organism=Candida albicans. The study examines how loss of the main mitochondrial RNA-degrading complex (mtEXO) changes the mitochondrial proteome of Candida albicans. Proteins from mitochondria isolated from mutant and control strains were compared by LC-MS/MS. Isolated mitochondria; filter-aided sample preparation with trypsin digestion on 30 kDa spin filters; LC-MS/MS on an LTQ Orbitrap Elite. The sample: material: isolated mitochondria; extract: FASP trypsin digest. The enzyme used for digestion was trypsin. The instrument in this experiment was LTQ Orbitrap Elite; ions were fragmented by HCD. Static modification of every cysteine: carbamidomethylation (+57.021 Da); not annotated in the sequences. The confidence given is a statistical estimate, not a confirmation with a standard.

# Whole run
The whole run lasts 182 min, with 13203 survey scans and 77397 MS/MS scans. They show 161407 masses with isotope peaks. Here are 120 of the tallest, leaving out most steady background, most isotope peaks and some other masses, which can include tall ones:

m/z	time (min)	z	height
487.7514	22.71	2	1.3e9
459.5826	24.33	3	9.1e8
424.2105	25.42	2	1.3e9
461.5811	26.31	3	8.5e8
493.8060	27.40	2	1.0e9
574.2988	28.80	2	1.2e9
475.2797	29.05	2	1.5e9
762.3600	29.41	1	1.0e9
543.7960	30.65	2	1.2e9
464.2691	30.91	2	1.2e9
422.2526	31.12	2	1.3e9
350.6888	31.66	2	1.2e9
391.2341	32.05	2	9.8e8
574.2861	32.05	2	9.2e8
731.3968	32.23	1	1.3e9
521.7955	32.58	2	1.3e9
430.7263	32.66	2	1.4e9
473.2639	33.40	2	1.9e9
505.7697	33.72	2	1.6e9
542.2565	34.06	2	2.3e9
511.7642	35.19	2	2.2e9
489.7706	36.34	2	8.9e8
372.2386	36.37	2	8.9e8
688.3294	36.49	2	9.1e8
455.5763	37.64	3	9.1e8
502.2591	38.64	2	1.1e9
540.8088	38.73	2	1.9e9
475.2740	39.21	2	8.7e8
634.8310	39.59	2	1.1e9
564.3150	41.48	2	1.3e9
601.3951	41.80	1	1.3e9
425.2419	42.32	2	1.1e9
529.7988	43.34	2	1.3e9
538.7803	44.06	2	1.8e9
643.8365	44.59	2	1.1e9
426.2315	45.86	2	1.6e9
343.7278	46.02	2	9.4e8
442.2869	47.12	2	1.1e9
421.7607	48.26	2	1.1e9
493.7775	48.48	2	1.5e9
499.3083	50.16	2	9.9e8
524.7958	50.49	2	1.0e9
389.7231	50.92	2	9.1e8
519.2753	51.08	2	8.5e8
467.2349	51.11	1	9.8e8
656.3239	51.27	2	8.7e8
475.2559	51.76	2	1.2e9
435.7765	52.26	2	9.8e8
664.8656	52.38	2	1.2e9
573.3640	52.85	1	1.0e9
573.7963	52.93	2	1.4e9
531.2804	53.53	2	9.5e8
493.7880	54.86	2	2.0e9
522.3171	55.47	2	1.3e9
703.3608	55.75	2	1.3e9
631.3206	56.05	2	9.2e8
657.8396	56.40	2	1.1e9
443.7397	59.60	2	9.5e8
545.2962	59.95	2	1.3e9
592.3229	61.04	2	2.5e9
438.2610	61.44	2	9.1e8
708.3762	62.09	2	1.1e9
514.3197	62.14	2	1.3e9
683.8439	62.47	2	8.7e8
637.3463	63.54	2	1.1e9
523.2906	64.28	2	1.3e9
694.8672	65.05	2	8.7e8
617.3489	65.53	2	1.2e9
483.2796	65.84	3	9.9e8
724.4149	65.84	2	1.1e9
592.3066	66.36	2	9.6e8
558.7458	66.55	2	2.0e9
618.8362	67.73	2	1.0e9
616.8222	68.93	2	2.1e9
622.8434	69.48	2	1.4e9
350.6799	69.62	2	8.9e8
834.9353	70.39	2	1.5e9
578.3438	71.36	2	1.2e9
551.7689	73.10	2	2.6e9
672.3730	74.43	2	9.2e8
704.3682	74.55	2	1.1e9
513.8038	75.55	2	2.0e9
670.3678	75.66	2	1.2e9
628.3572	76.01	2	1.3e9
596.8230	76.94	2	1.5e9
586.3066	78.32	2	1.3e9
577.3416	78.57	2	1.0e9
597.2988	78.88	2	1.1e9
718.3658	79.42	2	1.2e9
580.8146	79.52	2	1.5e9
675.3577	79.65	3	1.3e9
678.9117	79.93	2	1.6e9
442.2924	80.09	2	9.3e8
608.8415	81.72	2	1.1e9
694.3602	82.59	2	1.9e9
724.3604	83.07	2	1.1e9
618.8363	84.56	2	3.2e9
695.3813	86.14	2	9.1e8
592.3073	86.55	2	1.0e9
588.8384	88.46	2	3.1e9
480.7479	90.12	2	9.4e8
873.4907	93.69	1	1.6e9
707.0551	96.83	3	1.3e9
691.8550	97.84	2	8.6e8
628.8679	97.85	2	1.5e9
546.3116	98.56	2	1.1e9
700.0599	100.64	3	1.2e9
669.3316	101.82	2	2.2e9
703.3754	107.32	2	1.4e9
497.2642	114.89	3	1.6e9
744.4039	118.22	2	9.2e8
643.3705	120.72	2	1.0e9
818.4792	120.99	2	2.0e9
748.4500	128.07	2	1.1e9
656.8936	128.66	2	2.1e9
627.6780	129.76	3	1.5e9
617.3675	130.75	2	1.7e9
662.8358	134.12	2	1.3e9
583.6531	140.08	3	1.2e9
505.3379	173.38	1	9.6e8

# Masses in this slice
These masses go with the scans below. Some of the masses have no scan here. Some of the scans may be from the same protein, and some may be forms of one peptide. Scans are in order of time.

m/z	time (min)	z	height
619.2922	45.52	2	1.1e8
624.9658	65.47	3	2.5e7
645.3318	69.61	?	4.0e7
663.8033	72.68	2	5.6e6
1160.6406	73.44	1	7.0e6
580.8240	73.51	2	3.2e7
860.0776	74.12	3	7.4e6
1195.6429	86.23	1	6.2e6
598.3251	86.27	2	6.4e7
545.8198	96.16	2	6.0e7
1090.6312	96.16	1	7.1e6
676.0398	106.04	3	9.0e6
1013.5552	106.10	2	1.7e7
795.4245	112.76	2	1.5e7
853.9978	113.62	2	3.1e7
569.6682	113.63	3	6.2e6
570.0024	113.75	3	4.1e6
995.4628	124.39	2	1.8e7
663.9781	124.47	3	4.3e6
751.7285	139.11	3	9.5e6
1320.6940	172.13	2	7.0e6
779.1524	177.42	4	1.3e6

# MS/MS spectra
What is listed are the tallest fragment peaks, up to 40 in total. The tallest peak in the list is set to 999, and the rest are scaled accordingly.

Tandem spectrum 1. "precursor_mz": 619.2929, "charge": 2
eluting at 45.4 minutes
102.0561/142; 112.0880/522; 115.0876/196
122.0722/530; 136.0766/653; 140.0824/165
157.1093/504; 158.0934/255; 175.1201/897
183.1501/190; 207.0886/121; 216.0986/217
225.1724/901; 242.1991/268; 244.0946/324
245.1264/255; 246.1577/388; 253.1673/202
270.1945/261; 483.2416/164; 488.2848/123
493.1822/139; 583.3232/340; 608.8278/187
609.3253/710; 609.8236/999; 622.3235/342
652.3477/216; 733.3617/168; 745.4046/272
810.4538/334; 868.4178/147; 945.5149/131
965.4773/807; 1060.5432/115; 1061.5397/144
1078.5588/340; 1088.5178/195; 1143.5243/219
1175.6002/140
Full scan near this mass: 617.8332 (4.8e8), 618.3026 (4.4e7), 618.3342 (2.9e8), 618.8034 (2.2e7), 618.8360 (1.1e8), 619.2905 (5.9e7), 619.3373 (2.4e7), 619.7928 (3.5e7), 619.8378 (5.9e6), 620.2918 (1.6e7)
Matched peaks: nothing assigned
Best match: unknown

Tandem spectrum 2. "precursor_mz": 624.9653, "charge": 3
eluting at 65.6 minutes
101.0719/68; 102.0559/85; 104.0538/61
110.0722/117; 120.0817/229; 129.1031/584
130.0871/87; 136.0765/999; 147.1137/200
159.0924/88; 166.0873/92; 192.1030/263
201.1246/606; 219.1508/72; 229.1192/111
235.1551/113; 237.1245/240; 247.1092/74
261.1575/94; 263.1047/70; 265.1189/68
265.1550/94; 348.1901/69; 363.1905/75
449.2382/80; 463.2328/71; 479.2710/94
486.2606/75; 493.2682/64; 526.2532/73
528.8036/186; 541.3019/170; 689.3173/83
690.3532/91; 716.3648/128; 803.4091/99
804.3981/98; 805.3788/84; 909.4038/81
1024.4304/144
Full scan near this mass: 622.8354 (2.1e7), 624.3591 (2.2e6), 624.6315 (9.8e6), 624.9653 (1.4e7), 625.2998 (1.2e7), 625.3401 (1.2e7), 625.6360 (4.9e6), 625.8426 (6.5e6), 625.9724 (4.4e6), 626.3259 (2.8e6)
Matched peaks:
y1 +K 147.11
y2 +N 261.16
y3 +S 348.19
y4 +T 449.24
y7 +PAW 803.41
b2 +YT 265.12
y1-H2O 129.10
y1-NH3 130.09
y3-NH3^2+ 166.09
b2-H2O 247.11
a2 237.12
imm. Q 101.07
imm. H 110.07
imm. F 120.08
imm. Y 136.08
imm. W 159.09
Best match: YTAGQTHFYPAWTSNK with an M+1 precursor - fairly confident
From: Protein transport protein SEC24 (SEC24, Q5AQ76)

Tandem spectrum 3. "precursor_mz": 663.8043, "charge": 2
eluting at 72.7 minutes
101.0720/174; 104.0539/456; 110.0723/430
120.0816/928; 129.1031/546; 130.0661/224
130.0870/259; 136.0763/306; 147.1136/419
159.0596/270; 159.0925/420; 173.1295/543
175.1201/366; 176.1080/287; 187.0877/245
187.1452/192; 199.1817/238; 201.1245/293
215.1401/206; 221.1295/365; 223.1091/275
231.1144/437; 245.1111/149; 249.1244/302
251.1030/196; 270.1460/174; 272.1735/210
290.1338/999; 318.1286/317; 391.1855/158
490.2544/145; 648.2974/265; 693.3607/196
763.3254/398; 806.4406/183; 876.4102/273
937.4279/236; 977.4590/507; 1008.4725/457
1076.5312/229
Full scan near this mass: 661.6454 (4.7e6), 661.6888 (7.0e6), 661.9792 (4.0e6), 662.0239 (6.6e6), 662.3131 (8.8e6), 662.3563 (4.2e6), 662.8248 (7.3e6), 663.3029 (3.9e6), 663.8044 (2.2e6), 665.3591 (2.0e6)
Matched peaks:
y1 +K 147.11
y3 +ED 391.19
y4 +V 490.25
y8 937.43
y9 +A 1008.47
b2 +MW 318.13
y1-H2O 129.10
y1-NH3 130.09
a2 290.13
imm. M 104.05
imm. W 159.09
Best match: MWASSCLVEDK with an M+1 precursor - confident
From: Protein transport protein SEC24 (SEC24, Q5AQ76)

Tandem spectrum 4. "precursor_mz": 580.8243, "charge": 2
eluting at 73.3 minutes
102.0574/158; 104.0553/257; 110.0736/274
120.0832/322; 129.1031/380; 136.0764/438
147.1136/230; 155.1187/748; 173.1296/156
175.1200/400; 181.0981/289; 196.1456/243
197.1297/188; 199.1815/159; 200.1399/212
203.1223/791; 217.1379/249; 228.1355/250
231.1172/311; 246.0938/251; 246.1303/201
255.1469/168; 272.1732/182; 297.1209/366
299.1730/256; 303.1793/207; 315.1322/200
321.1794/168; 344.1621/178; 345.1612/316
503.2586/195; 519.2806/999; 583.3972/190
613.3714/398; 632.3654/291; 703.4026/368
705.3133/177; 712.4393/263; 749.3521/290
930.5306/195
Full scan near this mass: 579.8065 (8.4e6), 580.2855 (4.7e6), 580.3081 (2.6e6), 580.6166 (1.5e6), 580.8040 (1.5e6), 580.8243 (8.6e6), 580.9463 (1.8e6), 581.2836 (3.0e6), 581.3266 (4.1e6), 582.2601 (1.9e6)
Matched peaks:
y1 +K 147.11
y3 +SS 321.18
y5 +PT 519.28
y6 +L 632.37
y7 +A 703.40
y9 +NL 930.53
b2 +VM 231.12
b3 +N 345.16
y1-H2O 129.10
a2 203.12
int(NLA) 299.17
imm. M 104.06
Best match: VMNLALPTSSK - confident
From: Protein transport protein SEC24 (SEC24, Q5AQ76)

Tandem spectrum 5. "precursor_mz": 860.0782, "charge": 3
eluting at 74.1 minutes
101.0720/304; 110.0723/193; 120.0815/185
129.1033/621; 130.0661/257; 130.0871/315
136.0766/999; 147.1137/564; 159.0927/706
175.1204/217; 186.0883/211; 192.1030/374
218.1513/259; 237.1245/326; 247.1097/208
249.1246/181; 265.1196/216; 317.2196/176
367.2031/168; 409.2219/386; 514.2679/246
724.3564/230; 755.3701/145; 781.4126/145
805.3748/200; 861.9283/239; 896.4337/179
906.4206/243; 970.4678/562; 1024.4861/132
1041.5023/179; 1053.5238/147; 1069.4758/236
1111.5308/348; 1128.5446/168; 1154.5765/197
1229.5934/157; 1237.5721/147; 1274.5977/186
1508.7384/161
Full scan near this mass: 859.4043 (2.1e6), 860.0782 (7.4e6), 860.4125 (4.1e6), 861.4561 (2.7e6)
Matched peaks:
y1 +K 147.11
y2 +A 218.15
y3 +V 317.22
y6 +YED 724.36
y9 +SNK 1053.52
y10 +T 1154.58
y13 +PAW 1508.74
b2 +YT 265.12
b8 906.42
b9 +Y 1069.48
b11 +PA 1237.57
y1-H2O 129.10
y1-NH3 130.09
b2-H2O 247.11
a2 237.12
int(GQ) 186.09
imm. Q 101.07
imm. H 110.07
imm. F 120.08
imm. Y 136.08
imm. W 159.09
Best match: YTAGQTHFYPAWTSNKYEDVAK with an M+1 precursor - fairly confident
From: Protein transport protein SEC24 (SEC24, Q5AQ76)

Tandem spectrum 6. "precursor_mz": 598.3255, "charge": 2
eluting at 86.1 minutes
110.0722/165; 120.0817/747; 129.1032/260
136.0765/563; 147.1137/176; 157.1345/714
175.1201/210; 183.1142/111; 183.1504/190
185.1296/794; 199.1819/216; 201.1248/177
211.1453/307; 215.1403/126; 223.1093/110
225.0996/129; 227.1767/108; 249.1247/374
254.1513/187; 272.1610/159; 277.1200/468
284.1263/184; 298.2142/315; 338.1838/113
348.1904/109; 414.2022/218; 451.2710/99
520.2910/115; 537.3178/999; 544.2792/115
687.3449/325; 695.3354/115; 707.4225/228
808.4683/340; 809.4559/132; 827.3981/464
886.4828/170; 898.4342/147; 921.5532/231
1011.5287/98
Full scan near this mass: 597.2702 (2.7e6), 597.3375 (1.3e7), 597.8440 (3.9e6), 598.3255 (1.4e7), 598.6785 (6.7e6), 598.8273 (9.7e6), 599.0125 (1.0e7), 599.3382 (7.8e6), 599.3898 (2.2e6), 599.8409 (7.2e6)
Matched peaks:
y1 +K 147.11
y4 +SFY 544.28
y7 +PAD 827.40
y7^2+ 414.20
y8 +A 898.43
y9 +L 1011.53
b2 +AL 185.13
b3 +L 298.21
y1-H2O 129.10
a2 157.13
int(LL-CO) 199.18
int(LL) 227.18
int(PAD) 284.13
imm. F 120.08
imm. Y 136.08
Best match: ALLAPADSFYK - confident
From: Protein transport protein SEC24 (SEC24, Q5AQ76)

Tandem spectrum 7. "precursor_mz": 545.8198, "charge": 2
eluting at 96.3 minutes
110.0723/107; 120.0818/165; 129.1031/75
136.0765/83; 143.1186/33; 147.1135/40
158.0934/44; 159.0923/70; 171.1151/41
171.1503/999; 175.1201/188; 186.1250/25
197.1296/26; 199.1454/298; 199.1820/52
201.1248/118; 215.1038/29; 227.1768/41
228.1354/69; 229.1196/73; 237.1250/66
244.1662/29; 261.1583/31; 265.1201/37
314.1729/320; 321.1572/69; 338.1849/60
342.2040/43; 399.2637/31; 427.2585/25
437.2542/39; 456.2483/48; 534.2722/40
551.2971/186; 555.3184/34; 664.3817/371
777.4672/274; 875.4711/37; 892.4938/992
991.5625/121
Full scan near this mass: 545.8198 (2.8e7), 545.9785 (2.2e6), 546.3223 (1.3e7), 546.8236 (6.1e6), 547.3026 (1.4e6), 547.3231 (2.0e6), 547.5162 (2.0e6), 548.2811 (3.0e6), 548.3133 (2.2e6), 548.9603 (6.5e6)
Matched peaks:
y1 +R 175.12
y2 +Y 338.18
y3 +V 437.25
y4 +N 551.30
y5 +L 664.38
y6 +I 777.47
y7 +D 892.49
y8 +V 991.56
b2 +VV 199.15
b3 +D 314.17
b4 +I 427.26
y1-NH3 158.09
y2-NH3 321.16
y4-NH3 534.27
y7-NH3 875.47
a2 171.15
a4 399.26
int(IL-CO) 199.18
int(DI-CO) 201.12
int(VD) 215.10
int(IL) 227.18
int(LN) 228.14
int(DI) 229.12
int(DIL) 342.20
int(DILN) 456.25
imm. Y 136.08
Best match: VVDILNVYR - confident
From: Protein transport protein SEC24 (SEC24, Q5AQ76)

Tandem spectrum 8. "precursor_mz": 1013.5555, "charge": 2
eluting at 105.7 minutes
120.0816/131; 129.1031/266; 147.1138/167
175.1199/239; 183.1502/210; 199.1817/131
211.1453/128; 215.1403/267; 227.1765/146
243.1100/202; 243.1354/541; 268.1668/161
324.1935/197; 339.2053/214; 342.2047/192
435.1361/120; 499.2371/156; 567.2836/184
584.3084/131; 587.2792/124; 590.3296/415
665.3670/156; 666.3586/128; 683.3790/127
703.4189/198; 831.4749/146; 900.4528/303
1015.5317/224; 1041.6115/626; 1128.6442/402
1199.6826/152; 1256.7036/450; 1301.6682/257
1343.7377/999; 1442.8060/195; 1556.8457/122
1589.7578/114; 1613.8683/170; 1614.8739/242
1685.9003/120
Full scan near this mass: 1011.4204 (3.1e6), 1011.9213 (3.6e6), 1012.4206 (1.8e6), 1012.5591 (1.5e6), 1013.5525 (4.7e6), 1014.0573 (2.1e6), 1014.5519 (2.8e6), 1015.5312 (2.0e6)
Matched peaks:
y1 +R 175.12
y5 590.33
y6 +I 703.42
y7 +Q 831.47
y9 +PL 1041.61
y10 +S 1128.64
y11 +A 1199.68
y12 +G 1256.70
y13 +S 1343.74
y14 +V 1442.81
y15 +N 1556.85
y16 +G 1613.87
b2 +EL 243.14
b3 +V 342.20
b6 +AGN 584.31
b7 +V 683.38
b3-H2O 324.19
b6-NH3 567.28
b7-H2O 665.37
a2 215.14
int(PL-CO) 183.15
int(PL) 211.15
int(AGN) 243.11
int(PLQ) 339.21
y16 isotope 1614.87
Best match: ELVAGNVSGASPLQISTNLR - confident
From: Protein transport protein SEC24 (SEC24, Q5AQ76)

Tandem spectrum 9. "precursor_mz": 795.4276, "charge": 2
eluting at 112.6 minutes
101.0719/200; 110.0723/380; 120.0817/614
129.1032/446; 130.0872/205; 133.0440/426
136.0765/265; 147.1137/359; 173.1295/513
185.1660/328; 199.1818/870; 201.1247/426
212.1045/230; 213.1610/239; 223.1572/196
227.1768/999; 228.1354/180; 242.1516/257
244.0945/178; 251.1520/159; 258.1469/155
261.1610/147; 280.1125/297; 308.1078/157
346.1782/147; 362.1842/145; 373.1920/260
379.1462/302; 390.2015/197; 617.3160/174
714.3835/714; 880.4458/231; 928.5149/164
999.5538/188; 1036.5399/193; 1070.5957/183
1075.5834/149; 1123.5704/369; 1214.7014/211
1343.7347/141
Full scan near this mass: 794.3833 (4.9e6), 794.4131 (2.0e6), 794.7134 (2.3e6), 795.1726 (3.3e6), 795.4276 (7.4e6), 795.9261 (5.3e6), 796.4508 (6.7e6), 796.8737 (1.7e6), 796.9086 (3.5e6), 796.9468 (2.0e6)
Matched peaks:
y1 +K 147.11
y4 +GEG 390.20
y7 +PNI 714.38
y9 +TL 928.51
y10 +A 999.55
y11 +A 1070.60
b2 +LV 213.16
b3 +C 373.19
y1-H2O 129.10
y1-NH3 130.09
a2 185.17
int(GEG) 244.09
int(CFA) 379.15
imm. F 120.08
imm. C(cam) 133.04
Best match: LVCFAATLPNIGEGK - confident
From: Protein transport protein SEC24 (SEC24, Q5AQ76)

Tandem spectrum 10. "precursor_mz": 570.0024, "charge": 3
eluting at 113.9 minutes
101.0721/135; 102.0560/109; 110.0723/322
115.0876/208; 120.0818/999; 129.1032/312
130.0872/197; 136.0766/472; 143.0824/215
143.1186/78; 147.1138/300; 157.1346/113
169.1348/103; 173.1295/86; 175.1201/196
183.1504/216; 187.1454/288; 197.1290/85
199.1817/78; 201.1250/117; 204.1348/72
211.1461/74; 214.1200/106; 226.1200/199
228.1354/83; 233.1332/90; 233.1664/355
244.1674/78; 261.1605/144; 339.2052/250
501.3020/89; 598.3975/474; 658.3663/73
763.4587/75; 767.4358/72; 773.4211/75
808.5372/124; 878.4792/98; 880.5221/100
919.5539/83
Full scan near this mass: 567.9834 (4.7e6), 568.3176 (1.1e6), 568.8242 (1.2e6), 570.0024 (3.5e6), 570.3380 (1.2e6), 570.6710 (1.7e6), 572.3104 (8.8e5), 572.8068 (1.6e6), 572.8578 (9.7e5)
Matched peaks:
y1 +K 147.11
y3^2+ +LI 187.15
y5 +PQ 598.40
y7 +PI 808.54
b2 +AA 143.08
b3 +A 214.12
y1-H2O 129.10
y1-NH3 130.09
a2 115.09
int(IPQ) 339.21
imm. Q 101.07
Best match: AAALNNLGSSPIPQLIK with an M+1 precursor - fairly confident
From: Protein transport protein SEC24 (SEC24, Q5AQ76)

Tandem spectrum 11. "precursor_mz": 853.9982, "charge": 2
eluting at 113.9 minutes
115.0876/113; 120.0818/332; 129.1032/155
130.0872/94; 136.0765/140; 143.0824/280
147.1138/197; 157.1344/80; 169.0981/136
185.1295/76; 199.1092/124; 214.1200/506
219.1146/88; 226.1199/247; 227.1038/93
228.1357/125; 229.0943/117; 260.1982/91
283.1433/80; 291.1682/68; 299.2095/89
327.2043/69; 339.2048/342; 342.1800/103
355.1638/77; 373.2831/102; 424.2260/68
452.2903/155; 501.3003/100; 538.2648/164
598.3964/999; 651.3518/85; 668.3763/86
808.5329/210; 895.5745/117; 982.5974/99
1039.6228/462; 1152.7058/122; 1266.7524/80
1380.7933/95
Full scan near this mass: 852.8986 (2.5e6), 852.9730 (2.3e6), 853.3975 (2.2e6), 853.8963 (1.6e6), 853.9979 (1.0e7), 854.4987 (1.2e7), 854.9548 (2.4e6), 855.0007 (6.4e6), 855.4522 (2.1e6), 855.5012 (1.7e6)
Matched peaks:
y1 +K 147.11
y2 +I 260.20
y3 +L 373.28
y5 +PQ 598.40
y7 +PI 808.53
y8 +S 895.57
y9 +S 982.60
y10 +G 1039.62
y11 +L 1152.71
y12 +N 1266.75
y13 +N 1380.79
b2 +AA 143.08
b3 +A 214.12
b4 +L 327.20
b7 +NNL 668.38
y1-H2O 129.10
y1-NH3 130.09
b5-NH3 424.23
b6-NH3 538.26
b7-NH3 651.35
a2 115.09
a4 299.21
int(AL-CO) 157.13
int(AL) 185.13
int(PQ) 226.12
int(LN) 228.14
int(NN) 229.09
int(IPQ) 339.20
int(LNN) 342.18
int(IPQL) 452.29
Best match: AAALNNLGSSPIPQLIK - confident
From: Protein transport protein SEC24 (SEC24, Q5AQ76)

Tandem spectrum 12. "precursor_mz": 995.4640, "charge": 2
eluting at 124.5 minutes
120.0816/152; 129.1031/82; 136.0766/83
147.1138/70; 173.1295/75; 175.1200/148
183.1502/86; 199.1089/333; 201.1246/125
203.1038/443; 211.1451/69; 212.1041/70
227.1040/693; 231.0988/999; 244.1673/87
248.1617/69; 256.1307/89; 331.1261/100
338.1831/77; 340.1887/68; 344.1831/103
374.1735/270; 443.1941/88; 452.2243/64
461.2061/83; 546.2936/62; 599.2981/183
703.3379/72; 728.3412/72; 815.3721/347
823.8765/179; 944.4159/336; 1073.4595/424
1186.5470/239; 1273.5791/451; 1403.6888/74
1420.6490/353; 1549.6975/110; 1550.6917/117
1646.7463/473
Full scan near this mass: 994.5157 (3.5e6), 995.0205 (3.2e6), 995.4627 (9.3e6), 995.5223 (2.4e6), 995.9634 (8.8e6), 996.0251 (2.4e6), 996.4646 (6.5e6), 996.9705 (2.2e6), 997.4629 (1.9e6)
Matched peaks:
y1 +R 175.12
y2 +Y 338.18
y3 +N 452.22
y4 +F 599.30
y5 +E 728.34
y6 +S 815.37
y7 +E 944.42
y8 +E 1073.46
y9 +L 1186.55
y10 +S 1273.58
y11 +F 1420.65
y12 +E 1549.70
y13 +P 1646.75
y13^2+ 823.88
b2 +TE 231.10
b3 +L 344.18
a2 203.10
int(SL-CO) 173.13
int(LP-CO) 183.15
int(PE-CO) 199.11
int(SL) 201.12
int(LP) 211.15
int(PE) 227.10
int(ELP) 340.19
int(PEF) 374.17
int(PEFS) 461.21
int(PEFSLE) 703.34
imm. F 120.08
imm. Y 136.08
y12 isotope 1550.69
Best match: TELPEFSLEESEFNYR - confident
From: Protein transport protein SEC24 (SEC24, Q5AQ76)

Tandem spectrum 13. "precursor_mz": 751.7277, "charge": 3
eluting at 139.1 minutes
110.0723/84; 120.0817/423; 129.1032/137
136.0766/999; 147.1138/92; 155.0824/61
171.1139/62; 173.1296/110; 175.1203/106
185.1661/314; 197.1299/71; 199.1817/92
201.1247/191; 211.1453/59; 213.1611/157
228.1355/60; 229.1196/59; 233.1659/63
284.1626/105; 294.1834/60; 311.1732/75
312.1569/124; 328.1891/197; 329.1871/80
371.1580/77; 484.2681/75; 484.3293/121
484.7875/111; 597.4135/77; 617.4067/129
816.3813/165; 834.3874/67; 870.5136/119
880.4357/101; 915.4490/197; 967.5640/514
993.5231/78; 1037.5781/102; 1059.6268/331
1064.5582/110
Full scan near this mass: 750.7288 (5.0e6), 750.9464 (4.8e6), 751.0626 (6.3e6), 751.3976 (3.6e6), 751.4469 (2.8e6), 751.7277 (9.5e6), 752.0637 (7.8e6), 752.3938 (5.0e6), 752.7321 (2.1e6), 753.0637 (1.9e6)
Matched peaks:
y1 +K 147.11
y7 880.44
y8 +I 993.52
y9 +A 1064.56
b2 +LV 213.16
b3 +D 328.19
y1-H2O 129.10
a2 185.17
int(DI-CO) 201.12
int(DI) 229.12
imm. H 110.07
imm. F 120.08
imm. Y 136.08
Best match: LVDIYASADQLAIANYFTHK - fairly confident
From: Protein transport protein SEC24 (SEC24, Q5AQ76)

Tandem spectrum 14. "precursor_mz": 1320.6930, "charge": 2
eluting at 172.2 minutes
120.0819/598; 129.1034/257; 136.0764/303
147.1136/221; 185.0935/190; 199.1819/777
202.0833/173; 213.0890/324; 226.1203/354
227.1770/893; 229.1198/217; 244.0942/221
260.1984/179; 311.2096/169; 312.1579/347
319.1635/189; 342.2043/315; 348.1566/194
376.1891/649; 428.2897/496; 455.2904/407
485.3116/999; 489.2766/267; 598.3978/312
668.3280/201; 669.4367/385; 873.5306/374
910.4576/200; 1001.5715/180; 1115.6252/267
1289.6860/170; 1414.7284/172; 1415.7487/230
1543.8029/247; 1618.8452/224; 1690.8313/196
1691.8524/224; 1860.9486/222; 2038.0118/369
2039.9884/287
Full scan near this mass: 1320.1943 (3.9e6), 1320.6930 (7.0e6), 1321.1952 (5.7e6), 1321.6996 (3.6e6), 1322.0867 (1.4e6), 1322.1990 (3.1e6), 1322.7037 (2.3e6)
Matched peaks:
y1 +K 147.11
y2 +L 260.20
y4 +PA 428.29
y5 +G 485.31
y6 +L 598.40
y7 +A 669.44
y9 +GF 873.53
y10 +Q 1001.57
y11 +N 1115.63
y15 1543.80
y19 2038.01
b2 +LL 227.18
b4 +LD 455.29
y1-H2O 129.10
a2 199.18
int(PS) 185.09
int(GPA) 226.12
int(LD) 229.12
int(EN) 244.09
int(LLD) 342.20
int(PSY) 348.16
int(LDF) 376.19
int(LLDF) 489.28
imm. F 120.08
imm. Y 136.08
Best match: LLLDFPSYFENNANQGFALGPALK with an M+1 precursor - confident
From: Protein transport protein SEC24 (SEC24, Q5AQ76)

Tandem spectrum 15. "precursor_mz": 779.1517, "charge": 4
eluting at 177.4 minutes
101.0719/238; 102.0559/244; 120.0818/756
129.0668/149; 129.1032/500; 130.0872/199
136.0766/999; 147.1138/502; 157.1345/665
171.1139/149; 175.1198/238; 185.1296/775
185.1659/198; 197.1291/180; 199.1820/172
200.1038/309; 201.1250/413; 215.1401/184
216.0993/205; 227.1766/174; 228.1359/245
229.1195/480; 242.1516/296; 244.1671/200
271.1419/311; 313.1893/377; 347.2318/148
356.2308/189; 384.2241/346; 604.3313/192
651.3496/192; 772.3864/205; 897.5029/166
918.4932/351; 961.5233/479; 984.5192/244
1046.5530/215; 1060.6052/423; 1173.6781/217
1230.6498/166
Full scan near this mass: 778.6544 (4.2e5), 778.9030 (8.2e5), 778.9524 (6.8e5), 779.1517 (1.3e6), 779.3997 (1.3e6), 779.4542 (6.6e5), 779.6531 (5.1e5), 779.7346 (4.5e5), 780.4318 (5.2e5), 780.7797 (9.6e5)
Matched peaks: nothing assigned
Best match: unknown
Part of the spectrum fits: AIAGALVDAESLVSLK (2+, m/z 778.95): y1 147.11, b2 185.13, b4 313.19, y3 347.23, b5 384.22, y9 961.52, y11 1173.68

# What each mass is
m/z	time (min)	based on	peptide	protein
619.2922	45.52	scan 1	unknown	-
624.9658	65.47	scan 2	YTAGQTHFYPAWTSNK with an M+1 precursor	SEC24
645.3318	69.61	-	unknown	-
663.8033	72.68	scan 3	MWASSCLVEDK with an M+1 precursor	SEC24
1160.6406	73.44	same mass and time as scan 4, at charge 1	VMNLALPTSSK	SEC24
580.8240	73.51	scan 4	VMNLALPTSSK	SEC24
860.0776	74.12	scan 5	YTAGQTHFYPAWTSNKYEDVAK with an M+1 precursor	SEC24
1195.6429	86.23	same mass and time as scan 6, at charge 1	ALLAPADSFYK	SEC24
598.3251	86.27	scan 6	ALLAPADSFYK	SEC24
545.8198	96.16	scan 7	VVDILNVYR	SEC24
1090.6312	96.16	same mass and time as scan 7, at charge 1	VVDILNVYR	SEC24
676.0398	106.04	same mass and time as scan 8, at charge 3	ELVAGNVSGASPLQISTNLR	SEC24
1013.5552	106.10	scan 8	ELVAGNVSGASPLQISTNLR	SEC24
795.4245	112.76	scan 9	LVCFAATLPNIGEGK	SEC24
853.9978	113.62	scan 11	AAALNNLGSSPIPQLIK	SEC24
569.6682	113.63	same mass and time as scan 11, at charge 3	AAALNNLGSSPIPQLIK	SEC24
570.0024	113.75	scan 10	AAALNNLGSSPIPQLIK with an M+1 precursor	SEC24
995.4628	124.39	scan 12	TELPEFSLEESEFNYR	SEC24
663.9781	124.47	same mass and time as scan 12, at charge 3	TELPEFSLEESEFNYR	SEC24
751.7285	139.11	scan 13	LVDIYASADQLAIANYFTHK	SEC24
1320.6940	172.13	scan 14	LLLDFPSYFENNANQGFALGPALK with an M+1 precursor	SEC24
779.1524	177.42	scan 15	unknown	-

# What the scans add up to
- Scans 2, 3, 4, 5, 6, 7, 8, 9, 10, 11, 12, 13 and 14: 12 peptides of Protein transport protein SEC24 (SEC24, Q5AQ76). These scans cover residues 400-423, 436-450, 468-478, 512-533, 622-652, 673-681, 683-702, 728-744, 838-853 and 898-908 of its 928 residues.